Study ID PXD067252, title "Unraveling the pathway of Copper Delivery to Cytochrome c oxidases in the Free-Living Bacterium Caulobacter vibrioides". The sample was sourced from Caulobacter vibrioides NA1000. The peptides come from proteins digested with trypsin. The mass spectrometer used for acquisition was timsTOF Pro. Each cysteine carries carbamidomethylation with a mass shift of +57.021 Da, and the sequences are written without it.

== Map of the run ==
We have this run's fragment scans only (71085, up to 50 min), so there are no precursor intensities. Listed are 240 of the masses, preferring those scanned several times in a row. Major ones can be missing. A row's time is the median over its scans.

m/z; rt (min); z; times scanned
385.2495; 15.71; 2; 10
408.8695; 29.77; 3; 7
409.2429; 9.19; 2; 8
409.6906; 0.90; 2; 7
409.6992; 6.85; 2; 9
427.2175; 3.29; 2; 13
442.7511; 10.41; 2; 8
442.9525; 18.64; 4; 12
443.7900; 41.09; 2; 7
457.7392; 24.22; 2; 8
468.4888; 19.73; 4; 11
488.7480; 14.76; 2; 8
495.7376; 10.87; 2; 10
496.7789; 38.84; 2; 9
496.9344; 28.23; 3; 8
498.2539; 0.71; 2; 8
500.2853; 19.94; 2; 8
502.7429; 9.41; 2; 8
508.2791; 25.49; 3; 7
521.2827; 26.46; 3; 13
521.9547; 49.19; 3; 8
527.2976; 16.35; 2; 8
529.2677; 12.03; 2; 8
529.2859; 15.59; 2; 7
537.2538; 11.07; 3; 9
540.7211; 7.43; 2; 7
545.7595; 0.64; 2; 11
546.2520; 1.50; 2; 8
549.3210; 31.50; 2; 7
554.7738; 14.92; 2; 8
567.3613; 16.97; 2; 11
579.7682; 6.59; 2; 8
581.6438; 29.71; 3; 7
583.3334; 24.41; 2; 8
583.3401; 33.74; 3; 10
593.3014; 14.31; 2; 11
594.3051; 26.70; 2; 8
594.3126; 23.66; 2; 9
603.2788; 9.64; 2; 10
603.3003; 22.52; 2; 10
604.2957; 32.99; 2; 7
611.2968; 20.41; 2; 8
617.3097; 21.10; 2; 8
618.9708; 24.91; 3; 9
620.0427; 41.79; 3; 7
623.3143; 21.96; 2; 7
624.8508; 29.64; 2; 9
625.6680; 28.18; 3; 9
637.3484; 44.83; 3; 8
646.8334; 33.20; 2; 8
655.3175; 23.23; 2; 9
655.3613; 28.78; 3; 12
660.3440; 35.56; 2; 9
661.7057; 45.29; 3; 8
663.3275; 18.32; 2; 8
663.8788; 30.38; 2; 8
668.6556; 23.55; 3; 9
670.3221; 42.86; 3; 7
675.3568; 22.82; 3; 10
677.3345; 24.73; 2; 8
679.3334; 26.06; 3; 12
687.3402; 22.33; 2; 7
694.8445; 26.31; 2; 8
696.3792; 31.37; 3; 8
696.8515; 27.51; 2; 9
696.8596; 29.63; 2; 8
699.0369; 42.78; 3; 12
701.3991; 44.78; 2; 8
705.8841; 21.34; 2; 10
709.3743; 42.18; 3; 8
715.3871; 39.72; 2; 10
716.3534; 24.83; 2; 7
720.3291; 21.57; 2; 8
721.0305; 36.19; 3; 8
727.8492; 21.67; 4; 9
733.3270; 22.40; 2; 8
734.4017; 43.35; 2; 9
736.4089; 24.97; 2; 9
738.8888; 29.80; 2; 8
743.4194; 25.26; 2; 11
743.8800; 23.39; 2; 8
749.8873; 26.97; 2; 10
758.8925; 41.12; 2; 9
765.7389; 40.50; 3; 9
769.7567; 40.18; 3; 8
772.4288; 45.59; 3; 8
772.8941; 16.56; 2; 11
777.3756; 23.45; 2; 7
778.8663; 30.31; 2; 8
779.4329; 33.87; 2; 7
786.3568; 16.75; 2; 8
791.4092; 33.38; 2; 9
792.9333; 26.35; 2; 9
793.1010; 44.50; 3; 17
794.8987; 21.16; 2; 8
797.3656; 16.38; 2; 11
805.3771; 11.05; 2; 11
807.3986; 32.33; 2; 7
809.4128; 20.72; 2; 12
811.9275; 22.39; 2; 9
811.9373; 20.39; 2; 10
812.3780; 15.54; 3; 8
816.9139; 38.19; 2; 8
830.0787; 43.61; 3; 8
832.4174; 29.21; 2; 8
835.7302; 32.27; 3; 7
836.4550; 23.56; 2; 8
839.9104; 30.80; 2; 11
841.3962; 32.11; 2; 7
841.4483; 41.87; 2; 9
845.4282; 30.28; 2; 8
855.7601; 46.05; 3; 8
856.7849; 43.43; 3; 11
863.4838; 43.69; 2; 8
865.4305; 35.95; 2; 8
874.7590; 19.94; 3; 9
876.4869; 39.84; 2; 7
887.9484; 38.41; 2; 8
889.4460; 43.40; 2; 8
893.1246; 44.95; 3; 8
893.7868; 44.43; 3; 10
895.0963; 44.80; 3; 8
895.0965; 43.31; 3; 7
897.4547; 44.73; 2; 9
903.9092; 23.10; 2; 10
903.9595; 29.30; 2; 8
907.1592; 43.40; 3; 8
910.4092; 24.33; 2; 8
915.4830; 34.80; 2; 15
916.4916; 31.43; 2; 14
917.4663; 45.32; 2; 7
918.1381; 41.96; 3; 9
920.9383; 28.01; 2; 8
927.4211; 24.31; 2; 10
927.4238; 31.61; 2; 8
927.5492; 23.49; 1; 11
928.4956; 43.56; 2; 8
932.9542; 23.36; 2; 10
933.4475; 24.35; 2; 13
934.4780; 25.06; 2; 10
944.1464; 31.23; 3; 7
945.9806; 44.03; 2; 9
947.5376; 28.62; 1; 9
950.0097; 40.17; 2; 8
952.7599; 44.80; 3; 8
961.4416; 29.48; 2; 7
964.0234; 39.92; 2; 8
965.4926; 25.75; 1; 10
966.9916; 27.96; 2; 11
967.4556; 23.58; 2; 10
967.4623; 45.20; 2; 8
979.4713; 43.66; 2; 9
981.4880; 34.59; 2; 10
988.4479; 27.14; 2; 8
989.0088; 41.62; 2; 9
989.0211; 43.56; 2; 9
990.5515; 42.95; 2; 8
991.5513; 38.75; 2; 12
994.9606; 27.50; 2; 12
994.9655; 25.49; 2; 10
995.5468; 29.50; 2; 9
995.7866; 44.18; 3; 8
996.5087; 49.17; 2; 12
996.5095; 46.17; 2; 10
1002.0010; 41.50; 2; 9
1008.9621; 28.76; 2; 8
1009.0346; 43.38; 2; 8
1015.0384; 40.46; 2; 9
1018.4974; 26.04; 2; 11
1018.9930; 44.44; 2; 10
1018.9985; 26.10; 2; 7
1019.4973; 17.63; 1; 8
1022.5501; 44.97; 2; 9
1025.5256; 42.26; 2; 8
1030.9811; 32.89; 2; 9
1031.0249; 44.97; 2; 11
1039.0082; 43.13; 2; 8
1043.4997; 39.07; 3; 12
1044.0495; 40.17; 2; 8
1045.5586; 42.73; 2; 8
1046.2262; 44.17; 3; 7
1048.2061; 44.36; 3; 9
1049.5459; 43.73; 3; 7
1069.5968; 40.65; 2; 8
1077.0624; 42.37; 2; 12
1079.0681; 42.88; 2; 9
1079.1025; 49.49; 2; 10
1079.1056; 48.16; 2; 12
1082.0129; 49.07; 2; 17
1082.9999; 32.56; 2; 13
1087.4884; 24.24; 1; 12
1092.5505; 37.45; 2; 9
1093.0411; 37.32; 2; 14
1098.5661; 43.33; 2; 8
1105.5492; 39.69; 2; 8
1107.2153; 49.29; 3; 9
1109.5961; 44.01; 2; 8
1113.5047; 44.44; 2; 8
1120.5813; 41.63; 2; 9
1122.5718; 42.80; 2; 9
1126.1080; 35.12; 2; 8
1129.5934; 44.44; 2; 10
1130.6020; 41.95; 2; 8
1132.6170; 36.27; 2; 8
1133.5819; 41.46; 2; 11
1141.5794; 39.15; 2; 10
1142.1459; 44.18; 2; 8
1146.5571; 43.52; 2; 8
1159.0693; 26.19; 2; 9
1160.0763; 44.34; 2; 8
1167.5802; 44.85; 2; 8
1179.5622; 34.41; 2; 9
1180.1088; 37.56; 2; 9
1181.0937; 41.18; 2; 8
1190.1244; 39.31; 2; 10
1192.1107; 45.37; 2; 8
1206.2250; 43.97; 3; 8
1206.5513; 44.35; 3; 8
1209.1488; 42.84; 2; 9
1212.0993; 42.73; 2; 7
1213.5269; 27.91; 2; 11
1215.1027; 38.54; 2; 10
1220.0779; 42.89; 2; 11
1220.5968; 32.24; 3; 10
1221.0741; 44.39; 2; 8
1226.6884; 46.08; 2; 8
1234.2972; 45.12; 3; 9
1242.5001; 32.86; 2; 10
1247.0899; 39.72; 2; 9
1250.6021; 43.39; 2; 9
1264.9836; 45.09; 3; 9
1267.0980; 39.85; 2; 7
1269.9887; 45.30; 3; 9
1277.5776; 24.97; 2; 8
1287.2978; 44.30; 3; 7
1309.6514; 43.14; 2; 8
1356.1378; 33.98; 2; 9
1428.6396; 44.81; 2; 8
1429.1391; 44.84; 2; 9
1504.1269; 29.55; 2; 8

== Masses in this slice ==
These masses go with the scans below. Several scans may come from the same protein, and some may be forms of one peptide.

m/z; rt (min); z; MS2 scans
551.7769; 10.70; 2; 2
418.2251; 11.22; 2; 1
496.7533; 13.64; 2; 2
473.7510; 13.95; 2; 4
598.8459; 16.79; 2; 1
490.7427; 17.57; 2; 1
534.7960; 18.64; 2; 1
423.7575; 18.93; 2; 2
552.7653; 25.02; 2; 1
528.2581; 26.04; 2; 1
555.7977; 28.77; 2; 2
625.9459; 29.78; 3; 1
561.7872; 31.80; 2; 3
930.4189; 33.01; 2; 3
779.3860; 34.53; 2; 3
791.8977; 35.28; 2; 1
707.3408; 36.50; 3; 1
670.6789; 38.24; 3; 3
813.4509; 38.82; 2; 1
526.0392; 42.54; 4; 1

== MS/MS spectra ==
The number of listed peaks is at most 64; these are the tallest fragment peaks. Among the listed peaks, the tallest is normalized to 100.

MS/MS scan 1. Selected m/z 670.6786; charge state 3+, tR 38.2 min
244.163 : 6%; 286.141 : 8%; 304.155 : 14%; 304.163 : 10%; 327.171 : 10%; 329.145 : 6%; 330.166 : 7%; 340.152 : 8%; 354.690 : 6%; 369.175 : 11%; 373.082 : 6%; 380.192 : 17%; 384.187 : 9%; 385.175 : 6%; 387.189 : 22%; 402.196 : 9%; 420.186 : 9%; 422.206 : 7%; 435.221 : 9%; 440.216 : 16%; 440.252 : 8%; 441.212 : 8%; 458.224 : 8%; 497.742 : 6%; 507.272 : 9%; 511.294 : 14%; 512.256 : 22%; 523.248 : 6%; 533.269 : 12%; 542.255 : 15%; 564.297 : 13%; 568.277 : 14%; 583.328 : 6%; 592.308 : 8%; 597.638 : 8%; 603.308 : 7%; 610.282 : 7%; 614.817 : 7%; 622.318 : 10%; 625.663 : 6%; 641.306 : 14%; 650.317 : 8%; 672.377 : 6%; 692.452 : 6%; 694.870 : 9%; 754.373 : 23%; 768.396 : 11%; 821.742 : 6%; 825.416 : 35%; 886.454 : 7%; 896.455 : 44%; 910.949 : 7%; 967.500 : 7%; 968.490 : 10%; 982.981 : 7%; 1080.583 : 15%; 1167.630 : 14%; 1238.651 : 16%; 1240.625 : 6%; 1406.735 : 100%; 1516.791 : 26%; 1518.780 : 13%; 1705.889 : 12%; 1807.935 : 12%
Peak annotations:
304.163: y2 +ER
512.256: y4 +HA
641.306: y5 +E
754.373: y6 +L
825.416: y7 +A
896.455: y8 +A
967.500: y9 +A
1080.583: y10 +L
1167.630: y11 +S
1238.651: y12 +A
1406.735: y14 +PA
1807.935: y18
304.155: b3 +TTT
369.175: y6-NH3++
440.216: y8-NH3++
694.870: y14-H2O++
1516.791: y15-H2O
286.141: b3-H2O
387.189: b4-H2O
458.224: b5-H2O
380.192: int LEH
402.196: int TTAQ
440.252: int PAASL
Putative IDs:
1) TTTTAQPAASLAAALEHAER (99%)
From: Tetratricopeptide repeat family protein (CCNA_03228, A0A0H3CBU7)

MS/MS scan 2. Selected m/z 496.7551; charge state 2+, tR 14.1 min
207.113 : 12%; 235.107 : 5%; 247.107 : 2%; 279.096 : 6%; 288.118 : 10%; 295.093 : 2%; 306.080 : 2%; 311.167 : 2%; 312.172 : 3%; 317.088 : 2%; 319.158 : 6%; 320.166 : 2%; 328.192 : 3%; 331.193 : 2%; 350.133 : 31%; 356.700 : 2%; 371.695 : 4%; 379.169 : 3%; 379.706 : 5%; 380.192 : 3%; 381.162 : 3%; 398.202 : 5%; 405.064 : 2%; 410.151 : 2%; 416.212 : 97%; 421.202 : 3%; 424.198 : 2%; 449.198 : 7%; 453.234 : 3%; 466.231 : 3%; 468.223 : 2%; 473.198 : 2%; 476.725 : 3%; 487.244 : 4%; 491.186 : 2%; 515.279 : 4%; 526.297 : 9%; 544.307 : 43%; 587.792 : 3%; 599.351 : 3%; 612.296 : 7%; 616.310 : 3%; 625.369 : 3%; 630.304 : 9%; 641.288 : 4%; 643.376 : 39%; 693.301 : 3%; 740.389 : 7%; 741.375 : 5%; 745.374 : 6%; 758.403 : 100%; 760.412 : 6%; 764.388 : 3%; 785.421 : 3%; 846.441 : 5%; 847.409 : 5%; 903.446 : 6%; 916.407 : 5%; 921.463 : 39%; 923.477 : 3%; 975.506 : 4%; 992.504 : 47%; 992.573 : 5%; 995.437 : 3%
Peak annotations:
319.158: y3 +GDK
416.212: y4 +P
544.307: y5 +K
643.376: y6 +V
758.403: y7 +D
379.706: y7++
921.463: y8 +Y
235.107: b2 +AY
350.133: b3 +D
449.198: b4 +V
398.202: y4-H2O
526.297: y5-H2O
625.369: y6-H2O
740.389: y7-H2O
741.375: y7-NH3
903.446: y8-H2O
207.113: a2
992.504: precursor
279.096: int YD
Putative IDs:
1) AYDVKPGDK (99%)
From: Zinc metalloprotease (CCNA_03619, A0A0H3CCN8)

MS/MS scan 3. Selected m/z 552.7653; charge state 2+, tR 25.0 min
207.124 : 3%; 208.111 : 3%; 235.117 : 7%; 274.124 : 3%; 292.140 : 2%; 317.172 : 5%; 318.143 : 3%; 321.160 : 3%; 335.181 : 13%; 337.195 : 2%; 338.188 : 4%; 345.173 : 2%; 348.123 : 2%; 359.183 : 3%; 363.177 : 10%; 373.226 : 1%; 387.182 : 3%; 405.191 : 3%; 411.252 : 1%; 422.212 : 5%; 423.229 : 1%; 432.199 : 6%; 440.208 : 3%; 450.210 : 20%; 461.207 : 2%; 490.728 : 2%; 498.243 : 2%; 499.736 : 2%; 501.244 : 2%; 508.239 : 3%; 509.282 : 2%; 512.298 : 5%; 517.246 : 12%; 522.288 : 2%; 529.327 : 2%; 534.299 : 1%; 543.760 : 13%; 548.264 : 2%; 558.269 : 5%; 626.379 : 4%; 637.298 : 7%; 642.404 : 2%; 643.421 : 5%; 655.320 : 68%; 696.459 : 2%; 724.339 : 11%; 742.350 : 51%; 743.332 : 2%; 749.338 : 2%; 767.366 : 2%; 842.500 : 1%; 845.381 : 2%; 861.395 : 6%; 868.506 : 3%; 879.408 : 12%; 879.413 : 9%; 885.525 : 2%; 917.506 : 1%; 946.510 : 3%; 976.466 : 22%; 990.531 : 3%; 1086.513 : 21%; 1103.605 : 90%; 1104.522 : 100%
Peak annotations:
338.188: y2 +YR
501.244: y3 +Y
558.269: y4 +G
655.320: y5 +P
742.350: y6 +S
879.413: y7 +H
440.208: y7++
976.466: y8 +P
517.246: y9++ +G
363.177: b4
450.210: b5 +S
321.160: y2-NH3
724.339: y6-H2O
861.395: y7-H2O
508.239: y9-H2O++
208.111: b3-H2O
345.173: b4-H2O
432.199: b5-H2O
749.338: b8-H2O
335.181: a4
422.212: a5
543.760: precursor-H2O++
1104.522: precursor
207.124: int PH-CO
235.117: int PH
292.140: int GPH
318.143: int PGY
Putative IDs:
1) AGPHSPGYYR (99%)
From: Zinc metalloprotease (CCNA_03619, A0A0H3CCN8)

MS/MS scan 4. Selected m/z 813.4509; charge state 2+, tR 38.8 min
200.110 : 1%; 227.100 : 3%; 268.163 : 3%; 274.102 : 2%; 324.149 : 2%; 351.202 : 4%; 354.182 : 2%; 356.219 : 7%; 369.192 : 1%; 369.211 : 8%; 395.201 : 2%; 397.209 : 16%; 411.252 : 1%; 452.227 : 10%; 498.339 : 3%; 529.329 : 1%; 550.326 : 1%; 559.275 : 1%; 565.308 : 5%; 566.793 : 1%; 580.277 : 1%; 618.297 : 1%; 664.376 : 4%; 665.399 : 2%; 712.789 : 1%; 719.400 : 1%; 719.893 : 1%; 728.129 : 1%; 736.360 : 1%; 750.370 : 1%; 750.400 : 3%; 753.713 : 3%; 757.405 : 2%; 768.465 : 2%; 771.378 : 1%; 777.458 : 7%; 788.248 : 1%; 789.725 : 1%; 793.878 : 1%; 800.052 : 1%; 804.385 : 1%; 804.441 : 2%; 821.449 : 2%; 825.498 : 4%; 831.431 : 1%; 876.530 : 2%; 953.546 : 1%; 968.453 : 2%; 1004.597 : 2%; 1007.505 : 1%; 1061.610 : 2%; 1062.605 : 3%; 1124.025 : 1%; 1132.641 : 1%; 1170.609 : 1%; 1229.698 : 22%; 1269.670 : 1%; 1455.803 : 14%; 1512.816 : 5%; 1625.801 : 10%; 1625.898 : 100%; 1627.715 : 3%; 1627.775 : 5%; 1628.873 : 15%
Peak annotations:
395.201: y3 +YGR
452.227: y4 +G
664.376: y6 +VI
777.458: y7 +L
876.530: y8 +V
1004.597: y9 +Q
1132.641: y11 +AG
1229.698: y12 +P
1455.803: y14 +PE
1512.816: y15 +G
268.163: b3 +LGP
397.209: b4 +E
565.308: b6 +PA
750.370: b8 +GQ
1061.610: b11 +VLV
719.400: y14-H2O++
719.893: y14-NH3++
831.431: b9-H2O
369.211: a4
804.441: precursor-H2O++
1625.898: precursor
Putative IDs:
1) LGPEPAGQVLVIGYGR (99%)
From: Glutathione-regulated potassium-efflux system protein kefC (CCNA_03611, A0A0H3CDT7)
Probable co-eluting peptide: ILEVGCGAGGNVPLLR (2+, m/z 812.95): b3 356.219, y4 498.339, y8 825.498, y10 953.546, y12 1170.609, y13 1269.670

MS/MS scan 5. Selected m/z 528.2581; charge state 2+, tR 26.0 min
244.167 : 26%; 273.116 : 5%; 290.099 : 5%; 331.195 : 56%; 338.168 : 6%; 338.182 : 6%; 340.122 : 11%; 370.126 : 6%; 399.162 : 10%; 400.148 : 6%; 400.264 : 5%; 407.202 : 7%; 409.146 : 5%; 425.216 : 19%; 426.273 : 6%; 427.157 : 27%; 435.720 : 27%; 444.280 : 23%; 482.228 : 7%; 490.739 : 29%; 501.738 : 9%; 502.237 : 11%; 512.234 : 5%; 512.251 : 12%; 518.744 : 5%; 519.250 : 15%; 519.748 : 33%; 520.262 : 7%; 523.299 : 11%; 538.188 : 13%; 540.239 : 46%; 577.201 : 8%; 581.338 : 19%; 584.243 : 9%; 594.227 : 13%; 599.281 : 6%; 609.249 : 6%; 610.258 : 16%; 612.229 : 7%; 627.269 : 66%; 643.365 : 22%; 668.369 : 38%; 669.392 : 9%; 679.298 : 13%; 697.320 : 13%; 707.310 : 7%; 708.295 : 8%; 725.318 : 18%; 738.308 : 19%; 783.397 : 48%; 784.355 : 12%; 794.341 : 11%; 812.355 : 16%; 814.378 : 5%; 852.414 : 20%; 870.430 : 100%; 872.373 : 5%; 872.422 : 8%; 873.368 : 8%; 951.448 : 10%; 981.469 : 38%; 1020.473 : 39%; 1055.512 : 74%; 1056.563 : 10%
Peak annotations: none
Putative IDs: no confident match

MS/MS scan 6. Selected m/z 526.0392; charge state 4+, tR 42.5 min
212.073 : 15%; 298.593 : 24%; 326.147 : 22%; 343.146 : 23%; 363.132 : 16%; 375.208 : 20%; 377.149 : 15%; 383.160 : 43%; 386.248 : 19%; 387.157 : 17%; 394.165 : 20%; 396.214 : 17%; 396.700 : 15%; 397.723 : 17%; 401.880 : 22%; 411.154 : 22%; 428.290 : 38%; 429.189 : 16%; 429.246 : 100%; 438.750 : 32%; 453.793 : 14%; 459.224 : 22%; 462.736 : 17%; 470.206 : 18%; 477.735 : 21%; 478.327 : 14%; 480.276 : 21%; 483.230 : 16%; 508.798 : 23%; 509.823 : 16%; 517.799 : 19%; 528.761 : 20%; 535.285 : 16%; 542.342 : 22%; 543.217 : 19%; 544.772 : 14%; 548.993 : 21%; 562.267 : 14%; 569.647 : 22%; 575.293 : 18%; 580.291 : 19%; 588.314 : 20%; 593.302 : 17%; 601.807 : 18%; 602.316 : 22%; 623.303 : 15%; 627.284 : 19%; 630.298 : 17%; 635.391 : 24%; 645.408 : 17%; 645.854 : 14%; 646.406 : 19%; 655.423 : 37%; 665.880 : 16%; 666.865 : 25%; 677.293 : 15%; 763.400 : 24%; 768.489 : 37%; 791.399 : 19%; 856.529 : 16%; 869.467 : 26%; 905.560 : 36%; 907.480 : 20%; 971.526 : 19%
Peak annotations:
429.246: y4
655.423: y6 +IL
768.489: y7 +L
905.560: y8 +H
509.823: y9++ +I
645.408: y12++ +TGL
548.993: y15+++ +FAH
343.146: b3 +MPN
326.147: int PNN
Putative IDs:
1) MPNNFAHTGLIHLILPNAK (90%)
From: Tetratricopeptide repeat family protein (CCNA_03228, A0A0H3CBU7)

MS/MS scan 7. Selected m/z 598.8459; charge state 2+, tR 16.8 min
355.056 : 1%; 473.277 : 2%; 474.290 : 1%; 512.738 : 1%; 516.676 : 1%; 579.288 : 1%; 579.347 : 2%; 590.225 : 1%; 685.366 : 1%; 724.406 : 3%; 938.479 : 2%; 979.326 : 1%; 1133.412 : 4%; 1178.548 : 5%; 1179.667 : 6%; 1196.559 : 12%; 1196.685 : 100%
Peak annotations:
473.277: y5
685.366: y7 +PD
724.406: b6
938.479: y9-NH3
1196.685: precursor
Putative IDs:
1) KLNRPDALGGR (60%)
From: Glutathione-regulated potassium-efflux system protein kefC (CCNA_03611, A0A0H3CDT7), if the peptide is right

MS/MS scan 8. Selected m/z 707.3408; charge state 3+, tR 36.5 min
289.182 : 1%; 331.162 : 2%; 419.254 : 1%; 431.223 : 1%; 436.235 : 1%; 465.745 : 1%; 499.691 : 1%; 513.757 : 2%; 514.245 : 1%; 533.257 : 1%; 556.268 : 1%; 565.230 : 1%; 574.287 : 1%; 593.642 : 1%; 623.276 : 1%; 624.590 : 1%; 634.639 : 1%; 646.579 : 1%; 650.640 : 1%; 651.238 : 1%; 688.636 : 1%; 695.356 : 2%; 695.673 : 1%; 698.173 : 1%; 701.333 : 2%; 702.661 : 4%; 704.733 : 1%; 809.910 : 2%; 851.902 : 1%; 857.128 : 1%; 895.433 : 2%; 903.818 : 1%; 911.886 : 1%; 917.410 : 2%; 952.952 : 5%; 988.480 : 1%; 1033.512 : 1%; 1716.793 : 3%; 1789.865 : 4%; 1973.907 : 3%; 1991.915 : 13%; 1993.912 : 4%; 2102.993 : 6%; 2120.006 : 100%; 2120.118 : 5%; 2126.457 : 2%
Peak annotations:
533.257: y5
1789.865: y16
895.433: y16++
952.952: y17++ +D
1991.915: y18 +S
331.162: b3 +KSD
1716.793: b15
1973.907: b18 +DAA
701.333: precursor-H2O+++
2120.006: precursor
Putative IDs:
1) KSDGDGVLRDWWTAEDAAK (90%)
From: Zinc metalloprotease (CCNA_03619, A0A0H3CCN8)

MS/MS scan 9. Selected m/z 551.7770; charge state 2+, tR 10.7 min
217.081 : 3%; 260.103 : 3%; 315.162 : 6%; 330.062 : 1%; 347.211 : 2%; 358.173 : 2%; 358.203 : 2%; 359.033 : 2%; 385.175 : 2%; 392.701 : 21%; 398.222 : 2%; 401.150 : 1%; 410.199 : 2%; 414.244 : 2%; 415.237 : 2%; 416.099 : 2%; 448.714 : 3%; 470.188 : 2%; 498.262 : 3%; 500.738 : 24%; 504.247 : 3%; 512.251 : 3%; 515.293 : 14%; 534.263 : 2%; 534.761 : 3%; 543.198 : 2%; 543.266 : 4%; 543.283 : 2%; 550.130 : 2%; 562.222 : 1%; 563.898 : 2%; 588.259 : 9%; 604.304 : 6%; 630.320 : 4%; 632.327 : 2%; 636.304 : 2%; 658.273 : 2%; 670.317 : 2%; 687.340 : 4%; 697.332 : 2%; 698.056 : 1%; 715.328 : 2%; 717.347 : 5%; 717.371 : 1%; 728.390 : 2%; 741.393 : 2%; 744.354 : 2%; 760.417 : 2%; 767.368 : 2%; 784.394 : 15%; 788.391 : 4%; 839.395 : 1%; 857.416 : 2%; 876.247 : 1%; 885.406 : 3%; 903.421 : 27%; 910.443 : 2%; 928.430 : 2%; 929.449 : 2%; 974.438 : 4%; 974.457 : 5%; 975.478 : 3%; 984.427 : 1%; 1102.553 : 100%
Peak annotations:
414.244: y4
515.293: y5 +T
630.320: y6 +D
717.347: y7 +S
788.391: y8 +A
903.421: y9 +D
974.457: y10 +A
315.162: b3 +KAD
588.259: b6 +ASD
857.416: b9 +TPA
928.430: b10 +A
498.262: y5-NH3
885.406: y9-H2O
385.175: b8-NH3++
839.395: b9-H2O
910.443: b10-H2O
543.266: precursor-NH3++
1102.553: precursor
Putative IDs:
1) KADASDTPAAR (99%)
From: Two-component receiver protein CleD (cleD, A0A0H3CCM2)

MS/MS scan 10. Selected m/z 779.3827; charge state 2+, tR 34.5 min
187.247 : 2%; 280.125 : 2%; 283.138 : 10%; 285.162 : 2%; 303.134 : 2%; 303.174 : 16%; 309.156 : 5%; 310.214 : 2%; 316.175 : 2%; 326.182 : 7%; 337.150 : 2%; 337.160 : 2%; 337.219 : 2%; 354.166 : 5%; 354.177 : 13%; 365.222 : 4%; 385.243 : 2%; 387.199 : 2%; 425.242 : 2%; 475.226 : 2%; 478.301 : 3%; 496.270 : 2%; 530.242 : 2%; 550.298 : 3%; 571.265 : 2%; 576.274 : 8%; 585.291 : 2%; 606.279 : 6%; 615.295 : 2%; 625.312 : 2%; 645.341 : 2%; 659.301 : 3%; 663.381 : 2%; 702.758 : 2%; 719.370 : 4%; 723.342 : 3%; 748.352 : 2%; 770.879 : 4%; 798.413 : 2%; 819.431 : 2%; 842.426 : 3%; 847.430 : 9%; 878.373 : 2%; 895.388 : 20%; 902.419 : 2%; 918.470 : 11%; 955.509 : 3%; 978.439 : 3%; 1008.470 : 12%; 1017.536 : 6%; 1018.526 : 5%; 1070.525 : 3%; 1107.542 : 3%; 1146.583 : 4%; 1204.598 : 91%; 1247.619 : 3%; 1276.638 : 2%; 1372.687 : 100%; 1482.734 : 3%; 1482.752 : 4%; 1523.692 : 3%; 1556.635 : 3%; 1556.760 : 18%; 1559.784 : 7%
Peak annotations:
303.174: y2 +QR
475.226: y4 +GD
576.274: y5 +T
723.342: y6 +F
895.388: y8 +DG
1008.470: y9 +L
1107.542: y10 +V
1204.598: y11 +P
1372.687: y13 +PA
283.138: b3 +GQP
354.177: b4 +A
550.298: b6 +PV
663.381: b7 +L
1482.734: y14-H2O
337.150: b4-NH3
326.182: a4
770.879: precursor-NH3++
310.214: int PVL
425.242: int PVLD
478.301: int PAPVL
Putative IDs:
1) GQPAPVLDGFTGDQR (99%)
From: Zinc metalloprotease (CCNA_03619, A0A0H3CCN8)

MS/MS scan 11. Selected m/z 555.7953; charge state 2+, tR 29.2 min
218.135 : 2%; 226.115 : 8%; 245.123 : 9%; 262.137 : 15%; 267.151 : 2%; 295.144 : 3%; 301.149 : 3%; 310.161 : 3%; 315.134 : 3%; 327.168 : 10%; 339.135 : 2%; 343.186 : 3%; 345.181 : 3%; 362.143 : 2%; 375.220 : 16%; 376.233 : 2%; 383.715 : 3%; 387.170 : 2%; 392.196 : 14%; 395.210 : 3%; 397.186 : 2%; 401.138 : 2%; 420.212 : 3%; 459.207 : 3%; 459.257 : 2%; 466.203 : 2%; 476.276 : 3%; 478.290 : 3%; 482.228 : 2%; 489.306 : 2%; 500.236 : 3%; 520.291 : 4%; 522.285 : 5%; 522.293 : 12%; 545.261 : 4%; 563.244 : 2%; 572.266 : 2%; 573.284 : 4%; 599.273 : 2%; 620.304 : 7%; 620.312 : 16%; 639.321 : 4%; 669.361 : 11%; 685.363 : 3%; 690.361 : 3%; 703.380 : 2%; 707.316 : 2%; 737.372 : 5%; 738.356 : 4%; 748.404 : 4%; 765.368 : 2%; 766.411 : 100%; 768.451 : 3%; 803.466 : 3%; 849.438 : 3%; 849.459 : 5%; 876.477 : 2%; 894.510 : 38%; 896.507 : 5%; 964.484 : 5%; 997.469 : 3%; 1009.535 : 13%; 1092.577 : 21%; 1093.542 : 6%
Peak annotations:
262.137: y2 +DK
375.220: y3 +I
522.293: y4 +F
669.361: y5 +F
766.411: y6 +P
383.715: y6++
894.510: y7 +K
1009.535: y8 +D
345.181: b3 +TDK
849.459: b7
964.484: b8 +D
748.404: y6-H2O
327.168: b3-H2O
572.266: b5-NH3
267.151: int FF-CO
295.144: int FF
392.196: int PFF
520.291: int KPFF
620.312: int PFFID
Putative IDs:
1) TDKPFFIDK (99%)
From: Tetratricopeptide repeat family protein (CCNA_03228, A0A0H3CBU7)

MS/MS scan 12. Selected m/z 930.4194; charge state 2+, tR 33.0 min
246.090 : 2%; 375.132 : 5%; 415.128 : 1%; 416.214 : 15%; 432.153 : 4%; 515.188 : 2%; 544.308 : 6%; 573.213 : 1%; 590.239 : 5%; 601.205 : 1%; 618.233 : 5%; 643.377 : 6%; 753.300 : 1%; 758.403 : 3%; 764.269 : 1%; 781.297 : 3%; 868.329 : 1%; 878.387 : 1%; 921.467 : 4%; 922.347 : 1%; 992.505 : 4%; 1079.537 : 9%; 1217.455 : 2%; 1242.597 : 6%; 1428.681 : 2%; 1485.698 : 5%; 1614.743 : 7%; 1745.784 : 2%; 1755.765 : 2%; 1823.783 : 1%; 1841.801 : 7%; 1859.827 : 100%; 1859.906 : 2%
Compared with scan 2, the neutral mass is about 867.33 Da heavier. Shared peaks include that scan's y4, y5, y6, y7 and y8. Shifted by that mass: scan 2's b3 to 1217.455 (b10 here).
Peak annotations:
416.214: y4
544.308: y5 +K
643.377: y6 +V
758.403: y7 +D
921.467: y8 +Y
992.505: y9 +A
1079.537: y10 +S
1242.597: y11 +Y
1428.681: y12 +W
1485.698: y13 +G
1614.743: y14 +E
1745.784: y15 +M
246.090: b2 +NM
375.132: b3 +E
432.153: b4 +G
618.233: b5 +W
781.297: b6 +Y
868.329: b7 +S
1217.455: b10 +AYD
415.128: b4-NH3
601.205: b5-NH3
764.269: b6-NH3
922.347: b8-NH3
590.239: a5
753.300: a6
1859.827: precursor
Putative IDs:
1) NMEGWYSAYDVKPGDK (99%)
From: Zinc metalloprotease (CCNA_03619, A0A0H3CCN8)

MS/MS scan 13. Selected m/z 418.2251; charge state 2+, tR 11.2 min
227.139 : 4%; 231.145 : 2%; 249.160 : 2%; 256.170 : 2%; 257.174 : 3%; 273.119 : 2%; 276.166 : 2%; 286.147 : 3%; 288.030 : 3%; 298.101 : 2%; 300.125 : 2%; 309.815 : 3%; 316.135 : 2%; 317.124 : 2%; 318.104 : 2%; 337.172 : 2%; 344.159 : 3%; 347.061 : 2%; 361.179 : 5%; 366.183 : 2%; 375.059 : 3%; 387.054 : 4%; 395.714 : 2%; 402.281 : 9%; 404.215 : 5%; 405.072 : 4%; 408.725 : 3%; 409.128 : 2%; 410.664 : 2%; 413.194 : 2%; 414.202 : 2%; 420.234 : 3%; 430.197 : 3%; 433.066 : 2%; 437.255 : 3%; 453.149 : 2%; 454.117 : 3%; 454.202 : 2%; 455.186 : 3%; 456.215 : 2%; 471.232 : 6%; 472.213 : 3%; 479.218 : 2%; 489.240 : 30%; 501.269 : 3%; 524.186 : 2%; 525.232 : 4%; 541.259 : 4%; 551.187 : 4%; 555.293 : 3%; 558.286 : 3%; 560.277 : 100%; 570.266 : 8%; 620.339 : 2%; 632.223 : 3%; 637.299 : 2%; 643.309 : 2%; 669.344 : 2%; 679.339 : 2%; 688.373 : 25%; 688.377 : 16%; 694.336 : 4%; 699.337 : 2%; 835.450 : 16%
Peak annotations:
361.179: y3 +ADR
489.240: y4 +Q
560.277: y5 +A
688.373: y6 +K
276.166: b2 +FK
273.119: y2-NH3
344.159: y3-NH3
471.232: y4-H2O
472.213: y4-NH3
643.309: b6-H2O
Putative IDs:
1) FKAQADR (98%)
From: Zinc metalloprotease (CCNA_03619, A0A0H3CCN8)

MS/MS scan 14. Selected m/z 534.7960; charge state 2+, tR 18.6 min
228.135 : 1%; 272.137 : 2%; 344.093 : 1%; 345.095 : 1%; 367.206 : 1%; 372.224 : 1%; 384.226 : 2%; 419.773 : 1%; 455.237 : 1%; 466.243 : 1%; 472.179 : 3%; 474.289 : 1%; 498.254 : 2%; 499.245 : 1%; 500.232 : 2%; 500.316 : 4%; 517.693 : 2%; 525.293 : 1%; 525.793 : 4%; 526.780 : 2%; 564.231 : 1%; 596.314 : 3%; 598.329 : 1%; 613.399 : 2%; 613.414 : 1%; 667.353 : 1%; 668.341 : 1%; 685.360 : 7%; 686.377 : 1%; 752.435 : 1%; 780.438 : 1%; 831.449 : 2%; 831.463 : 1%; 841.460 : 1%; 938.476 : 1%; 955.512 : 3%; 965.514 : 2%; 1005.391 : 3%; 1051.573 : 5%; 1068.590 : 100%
Peak annotations:
685.360: y7
841.460: y8 +R
955.512: y9 +N
228.135: b2 +LN
596.314: b5 +RPD
667.353: b6 +A
780.438: b7 +L
272.137: y3-NH3
668.341: y7-NH3
938.476: y9-NH3
367.206: b3-NH3
525.793: precursor-H2O++
1068.590: precursor
Putative IDs:
1) LNRPDALGGR (99%)
From: Glutathione-regulated potassium-efflux system protein kefC (CCNA_03611, A0A0H3CDT7)

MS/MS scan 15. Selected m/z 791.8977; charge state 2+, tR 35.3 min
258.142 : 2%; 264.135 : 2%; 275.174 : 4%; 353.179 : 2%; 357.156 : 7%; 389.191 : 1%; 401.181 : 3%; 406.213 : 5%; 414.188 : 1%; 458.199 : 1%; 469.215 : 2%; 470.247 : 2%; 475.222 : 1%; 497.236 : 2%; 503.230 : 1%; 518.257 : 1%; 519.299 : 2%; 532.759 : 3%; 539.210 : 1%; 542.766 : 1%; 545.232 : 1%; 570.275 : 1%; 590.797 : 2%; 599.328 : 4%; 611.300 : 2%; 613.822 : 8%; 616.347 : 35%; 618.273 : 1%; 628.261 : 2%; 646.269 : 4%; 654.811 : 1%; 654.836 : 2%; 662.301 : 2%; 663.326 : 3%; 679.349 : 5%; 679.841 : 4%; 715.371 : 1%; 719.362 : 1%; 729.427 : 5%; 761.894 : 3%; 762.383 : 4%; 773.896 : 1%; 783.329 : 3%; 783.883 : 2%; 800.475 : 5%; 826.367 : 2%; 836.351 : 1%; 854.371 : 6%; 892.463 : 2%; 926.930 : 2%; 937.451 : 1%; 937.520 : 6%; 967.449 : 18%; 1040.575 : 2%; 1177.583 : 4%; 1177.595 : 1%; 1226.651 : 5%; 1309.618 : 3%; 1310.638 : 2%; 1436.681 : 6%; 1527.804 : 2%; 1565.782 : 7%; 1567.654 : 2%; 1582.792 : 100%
Peak annotations:
275.174: y2 +QK
406.213: y3 +M
519.299: y4 +L
616.347: y5 +P
729.427: y6 +L
800.475: y7 +A
937.520: y8 +H
1226.651: y11 +GMT
613.822: y11++
679.349: y12++ +M
357.156: b4
414.188: b5 +G
646.269: b7 +MT
783.329: b8 +H
854.371: b9 +A
967.449: b10 +L
532.759: b11++ +P
1177.583: b12 +L
654.811: b13++ +M
1436.681: b14 +Q
258.142: y2-NH3
389.191: y3-NH3
599.328: y5-NH3
628.261: b7-H2O
836.351: b9-H2O
475.222: b10-H2O++
618.273: a7
826.367: a9
1582.792: precursor
470.247: int PLMQ
Putative IDs:
1) GPAMGMTHALPLMQK (99%)
From: D-xylose 1-dehydrogenase (CCNA_00092, A0A0H3C5X9)

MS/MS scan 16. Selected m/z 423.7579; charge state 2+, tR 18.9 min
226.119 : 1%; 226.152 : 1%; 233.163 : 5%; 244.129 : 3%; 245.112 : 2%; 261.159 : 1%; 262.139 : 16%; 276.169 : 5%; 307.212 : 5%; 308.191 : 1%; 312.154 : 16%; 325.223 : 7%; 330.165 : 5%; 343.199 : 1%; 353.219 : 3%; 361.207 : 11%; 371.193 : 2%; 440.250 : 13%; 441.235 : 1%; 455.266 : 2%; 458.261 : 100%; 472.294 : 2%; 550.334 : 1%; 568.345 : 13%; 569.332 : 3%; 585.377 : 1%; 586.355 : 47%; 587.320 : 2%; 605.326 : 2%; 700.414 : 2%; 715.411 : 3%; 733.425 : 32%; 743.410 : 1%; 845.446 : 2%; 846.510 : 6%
Peak annotations:
262.139: y2 +DK
361.207: y3 +V
458.261: y4 +P
586.355: y5 +K
733.425: y6 +F
261.159: b2 +LF
585.377: b5 +KPV
244.129: y2-H2O
245.112: y2-NH3
343.199: y3-H2O
440.250: y4-H2O
441.235: y4-NH3
569.332: y5-NH3
715.411: y6-H2O
568.345: b5-NH3
233.163: a2
846.510: precursor
276.169: int FK
312.154: int PVD
325.223: int KPV
472.294: int FKPV
Putative IDs:
1) LFKPVDK (99%)
From: Zinc metalloprotease (CCNA_03619, A0A0H3CCN8)

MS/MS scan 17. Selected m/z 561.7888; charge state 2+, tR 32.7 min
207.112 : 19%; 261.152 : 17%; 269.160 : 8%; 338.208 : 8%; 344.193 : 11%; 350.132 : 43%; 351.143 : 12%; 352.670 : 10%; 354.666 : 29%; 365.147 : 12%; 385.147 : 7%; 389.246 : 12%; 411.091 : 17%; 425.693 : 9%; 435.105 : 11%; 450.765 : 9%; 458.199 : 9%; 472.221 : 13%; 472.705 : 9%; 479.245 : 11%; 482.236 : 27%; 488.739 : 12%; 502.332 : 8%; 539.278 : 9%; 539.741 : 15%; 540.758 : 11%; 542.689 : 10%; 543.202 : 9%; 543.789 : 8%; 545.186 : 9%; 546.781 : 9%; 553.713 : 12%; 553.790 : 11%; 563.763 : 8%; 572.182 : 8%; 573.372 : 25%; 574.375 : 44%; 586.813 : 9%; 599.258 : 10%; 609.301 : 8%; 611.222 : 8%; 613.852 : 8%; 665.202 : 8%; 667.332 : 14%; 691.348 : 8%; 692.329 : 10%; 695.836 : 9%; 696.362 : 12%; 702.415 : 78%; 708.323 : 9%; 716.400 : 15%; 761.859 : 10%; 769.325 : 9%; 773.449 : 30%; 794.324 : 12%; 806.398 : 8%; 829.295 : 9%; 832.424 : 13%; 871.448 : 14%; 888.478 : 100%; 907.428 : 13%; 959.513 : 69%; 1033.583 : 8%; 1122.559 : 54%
Peak annotations:
389.246: y3 +LTR
502.332: y4 +L
573.372: y5 +A
702.415: y6 +E
773.449: y7 +A
888.478: y8 +D
959.513: y9 +A
350.132: b3 +YAD
871.448: y8-NH3
207.112: a2
Putative IDs:
1) YADAEALLTR (90%)
From: Tetratricopeptide repeat family protein (CCNA_03228, A0A0H3CBU7)

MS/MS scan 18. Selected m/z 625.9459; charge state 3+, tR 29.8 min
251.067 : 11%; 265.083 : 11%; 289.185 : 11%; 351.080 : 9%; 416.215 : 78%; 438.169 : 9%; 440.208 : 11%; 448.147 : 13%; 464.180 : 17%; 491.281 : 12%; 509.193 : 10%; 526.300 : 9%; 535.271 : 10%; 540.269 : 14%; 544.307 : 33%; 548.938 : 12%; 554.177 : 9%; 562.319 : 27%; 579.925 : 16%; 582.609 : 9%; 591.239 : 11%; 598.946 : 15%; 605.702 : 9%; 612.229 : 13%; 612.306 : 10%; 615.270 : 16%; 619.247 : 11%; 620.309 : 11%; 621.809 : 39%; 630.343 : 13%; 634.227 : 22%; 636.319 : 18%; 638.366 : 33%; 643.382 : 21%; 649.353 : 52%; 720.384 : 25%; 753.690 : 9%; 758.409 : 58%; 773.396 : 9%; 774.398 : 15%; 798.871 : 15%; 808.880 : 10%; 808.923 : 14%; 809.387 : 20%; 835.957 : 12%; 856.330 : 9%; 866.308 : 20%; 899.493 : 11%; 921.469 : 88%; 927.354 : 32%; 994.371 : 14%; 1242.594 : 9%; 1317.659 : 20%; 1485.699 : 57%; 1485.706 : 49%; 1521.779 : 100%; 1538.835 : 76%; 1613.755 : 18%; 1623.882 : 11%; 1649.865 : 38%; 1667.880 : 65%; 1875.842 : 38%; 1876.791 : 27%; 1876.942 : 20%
Against scan 12, this peptide measures about 15.99 Da heavier. Shared peaks include that scan's y4, y5, y6, y7, y8, y11 and y13. Shifted by that mass: that scan's b4 to 448.147, b5 to 634.227.
Peak annotations:
416.215: y4
544.307: y5 +K
643.382: y6 +V
758.409: y7 +D
921.469: y8 +Y
540.269: y10++ +SA
1242.594: y11 +Y
621.809: y11++
1485.699: y13 +GW
448.147: b4
634.227: b5 +W
526.300: y5-H2O
798.871: y14-H2O++
866.308: b7-H2O
Putative IDs:
1) NM[+15.9949]EGWYSAYDVKPGDK (99%)
From: Zinc metalloprotease (CCNA_03619, A0A0H3CCN8)

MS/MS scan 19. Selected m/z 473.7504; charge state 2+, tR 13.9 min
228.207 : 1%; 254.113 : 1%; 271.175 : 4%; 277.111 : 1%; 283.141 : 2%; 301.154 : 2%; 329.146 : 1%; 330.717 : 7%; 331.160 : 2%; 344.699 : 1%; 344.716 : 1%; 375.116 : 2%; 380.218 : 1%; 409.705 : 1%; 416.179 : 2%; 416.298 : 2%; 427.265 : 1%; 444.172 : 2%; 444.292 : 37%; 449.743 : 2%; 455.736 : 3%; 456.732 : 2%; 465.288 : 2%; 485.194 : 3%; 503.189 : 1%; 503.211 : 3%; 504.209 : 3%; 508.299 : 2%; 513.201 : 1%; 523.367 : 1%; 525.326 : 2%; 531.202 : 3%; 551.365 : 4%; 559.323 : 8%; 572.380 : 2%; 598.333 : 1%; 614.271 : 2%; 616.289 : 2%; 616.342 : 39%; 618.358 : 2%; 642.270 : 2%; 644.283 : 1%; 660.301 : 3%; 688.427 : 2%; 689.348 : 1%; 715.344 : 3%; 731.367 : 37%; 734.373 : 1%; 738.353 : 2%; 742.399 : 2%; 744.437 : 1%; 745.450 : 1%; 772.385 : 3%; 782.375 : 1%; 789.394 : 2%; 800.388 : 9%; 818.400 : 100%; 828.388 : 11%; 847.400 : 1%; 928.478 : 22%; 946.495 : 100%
Compared with scan 8, the neutral mass is about 1173.51 Da lighter. Recurring here: that scan's b3. Shifted by that mass: scan 8's y16 to 616.342 (y6 here), y18 to 818.400 (y8 here).
Peak annotations:
444.292: y4
559.323: y5 +D
616.342: y6 +G
731.367: y7 +D
818.400: y8 +S
409.705: y8++
331.160: b3 +KSD
503.211: b5 +GD
772.385: b8 +GVL
271.175: y2-NH3
427.265: y4-NH3
598.333: y6-H2O
800.388: y8-H2O
485.194: b5-H2O
642.270: b7-NH3
946.495: precursor
329.146: int GDGV
375.116: int SDGD
Putative IDs:
1) KSDGDGVLR (99%)
From: Zinc metalloprotease (CCNA_03619, A0A0H3CCN8)

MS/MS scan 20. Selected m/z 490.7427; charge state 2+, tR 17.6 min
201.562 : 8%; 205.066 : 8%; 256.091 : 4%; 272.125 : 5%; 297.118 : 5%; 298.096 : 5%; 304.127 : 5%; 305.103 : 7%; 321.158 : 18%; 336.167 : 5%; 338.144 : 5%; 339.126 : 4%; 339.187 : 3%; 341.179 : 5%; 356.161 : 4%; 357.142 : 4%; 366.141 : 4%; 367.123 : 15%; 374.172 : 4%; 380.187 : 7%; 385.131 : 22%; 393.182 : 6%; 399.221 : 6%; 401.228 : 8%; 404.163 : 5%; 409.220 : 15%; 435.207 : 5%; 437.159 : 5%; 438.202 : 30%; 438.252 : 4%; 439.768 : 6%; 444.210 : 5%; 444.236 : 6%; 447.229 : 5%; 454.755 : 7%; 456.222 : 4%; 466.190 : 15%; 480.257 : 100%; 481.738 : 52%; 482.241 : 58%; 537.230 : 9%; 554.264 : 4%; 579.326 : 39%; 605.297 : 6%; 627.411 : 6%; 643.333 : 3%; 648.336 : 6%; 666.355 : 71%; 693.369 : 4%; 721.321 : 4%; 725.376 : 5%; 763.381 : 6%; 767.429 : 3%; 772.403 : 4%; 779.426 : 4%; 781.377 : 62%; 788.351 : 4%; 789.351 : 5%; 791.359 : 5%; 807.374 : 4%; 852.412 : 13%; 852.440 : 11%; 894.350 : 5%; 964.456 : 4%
Peak annotations:
409.220: y3 +AYR
480.257: y4 +A
579.326: y5 +V
666.355: y6 +S
781.377: y7 +D
852.412: y8 +A
321.158: y2-NH3
648.336: y6-H2O
763.381: y7-H2O
297.118: b3-H2O
385.131: b4-NH3
554.264: b6-H2O
788.351: b8-H2O
789.351: b8-NH3
481.738: precursor-H2O++
482.241: precursor-H2O++ 13C
Putative IDs:
1) QADSVAAYR (99%)
From: Tetratricopeptide repeat family protein (CCNA_03228, A0A0H3CBU7)

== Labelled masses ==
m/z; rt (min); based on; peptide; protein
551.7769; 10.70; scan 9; KADASDTPAAR; cleD
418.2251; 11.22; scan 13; FKAQADR; Zinc metalloprotease (A0A0H3CCN8)
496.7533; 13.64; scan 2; AYDVKPGDK; Zinc metalloprotease (A0A0H3CCN8)
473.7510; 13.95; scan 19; KSDGDGVLR; Zinc metalloprotease (A0A0H3CCN8)
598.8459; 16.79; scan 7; KLNRPDALGGR (uncertain); Glutathione-regulated potassium-efflux system protein kefC (A0A0H3CDT7), if the peptide is right
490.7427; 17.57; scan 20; QADSVAAYR; Tetratricopeptide repeat family protein (A0A0H3CBU7)
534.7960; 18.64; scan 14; LNRPDALGGR; Glutathione-regulated potassium-efflux system protein kefC (A0A0H3CDT7)
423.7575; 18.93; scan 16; LFKPVDK; Zinc metalloprotease (A0A0H3CCN8)
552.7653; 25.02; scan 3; AGPHSPGYYR; Zinc metalloprotease (A0A0H3CCN8)
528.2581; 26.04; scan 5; unknown; -
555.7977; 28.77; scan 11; TDKPFFIDK; Tetratricopeptide repeat family protein (A0A0H3CBU7)
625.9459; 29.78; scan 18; NM[+15.9949]EGWYSAYDVKPGDK; Zinc metalloprotease (A0A0H3CCN8)
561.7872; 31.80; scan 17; YADAEALLTR; Tetratricopeptide repeat family protein (A0A0H3CBU7)
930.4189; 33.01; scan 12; NMEGWYSAYDVKPGDK; Zinc metalloprotease (A0A0H3CCN8)
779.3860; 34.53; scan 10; GQPAPVLDGFTGDQR; Zinc metalloprotease (A0A0H3CCN8)
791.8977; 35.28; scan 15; GPAMGMTHALPLMQK; D-xylose 1-dehydrogenase (A0A0H3C5X9)
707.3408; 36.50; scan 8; KSDGDGVLRDWWTAEDAAK; Zinc metalloprotease (A0A0H3CCN8)
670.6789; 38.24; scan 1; TTTTAQPAASLAAALEHAER; Tetratricopeptide repeat family protein (A0A0H3CBU7)
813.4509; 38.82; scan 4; LGPEPAGQVLVIGYGR; Glutathione-regulated potassium-efflux system protein kefC (A0A0H3CDT7)
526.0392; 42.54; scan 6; MPNNFAHTGLIHLILPNAK; Tetratricopeptide repeat family protein (A0A0H3CBU7)

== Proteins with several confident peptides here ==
- Scans 1, 6, 11, 17 and 20: 5 peptides of Tetratricopeptide repeat family protein (CCNA_03228, A0A0H3CBU7). These scans cover residues 2-21, 195-204, 297-305 and 503-530 of its 673 residues.
- Scans 2, 3, 8, 10, 12, 13, 16, 18 and 19: 8 peptides of Zinc metalloprotease (CCNA_03619, A0A0H3CCN8). These scans cover residues 485-491, 555-580, 625-639, 663-672 and 679-694 of its 706 residues.
- Scans 4 and 14: 2 peptides of Glutathione-regulated potassium-efflux system protein kefC (CCNA_03611, A0A0H3CDT7). These scans cover residues 419-434 and 580-589 of its 599 residues. Scan 7 may belong here too.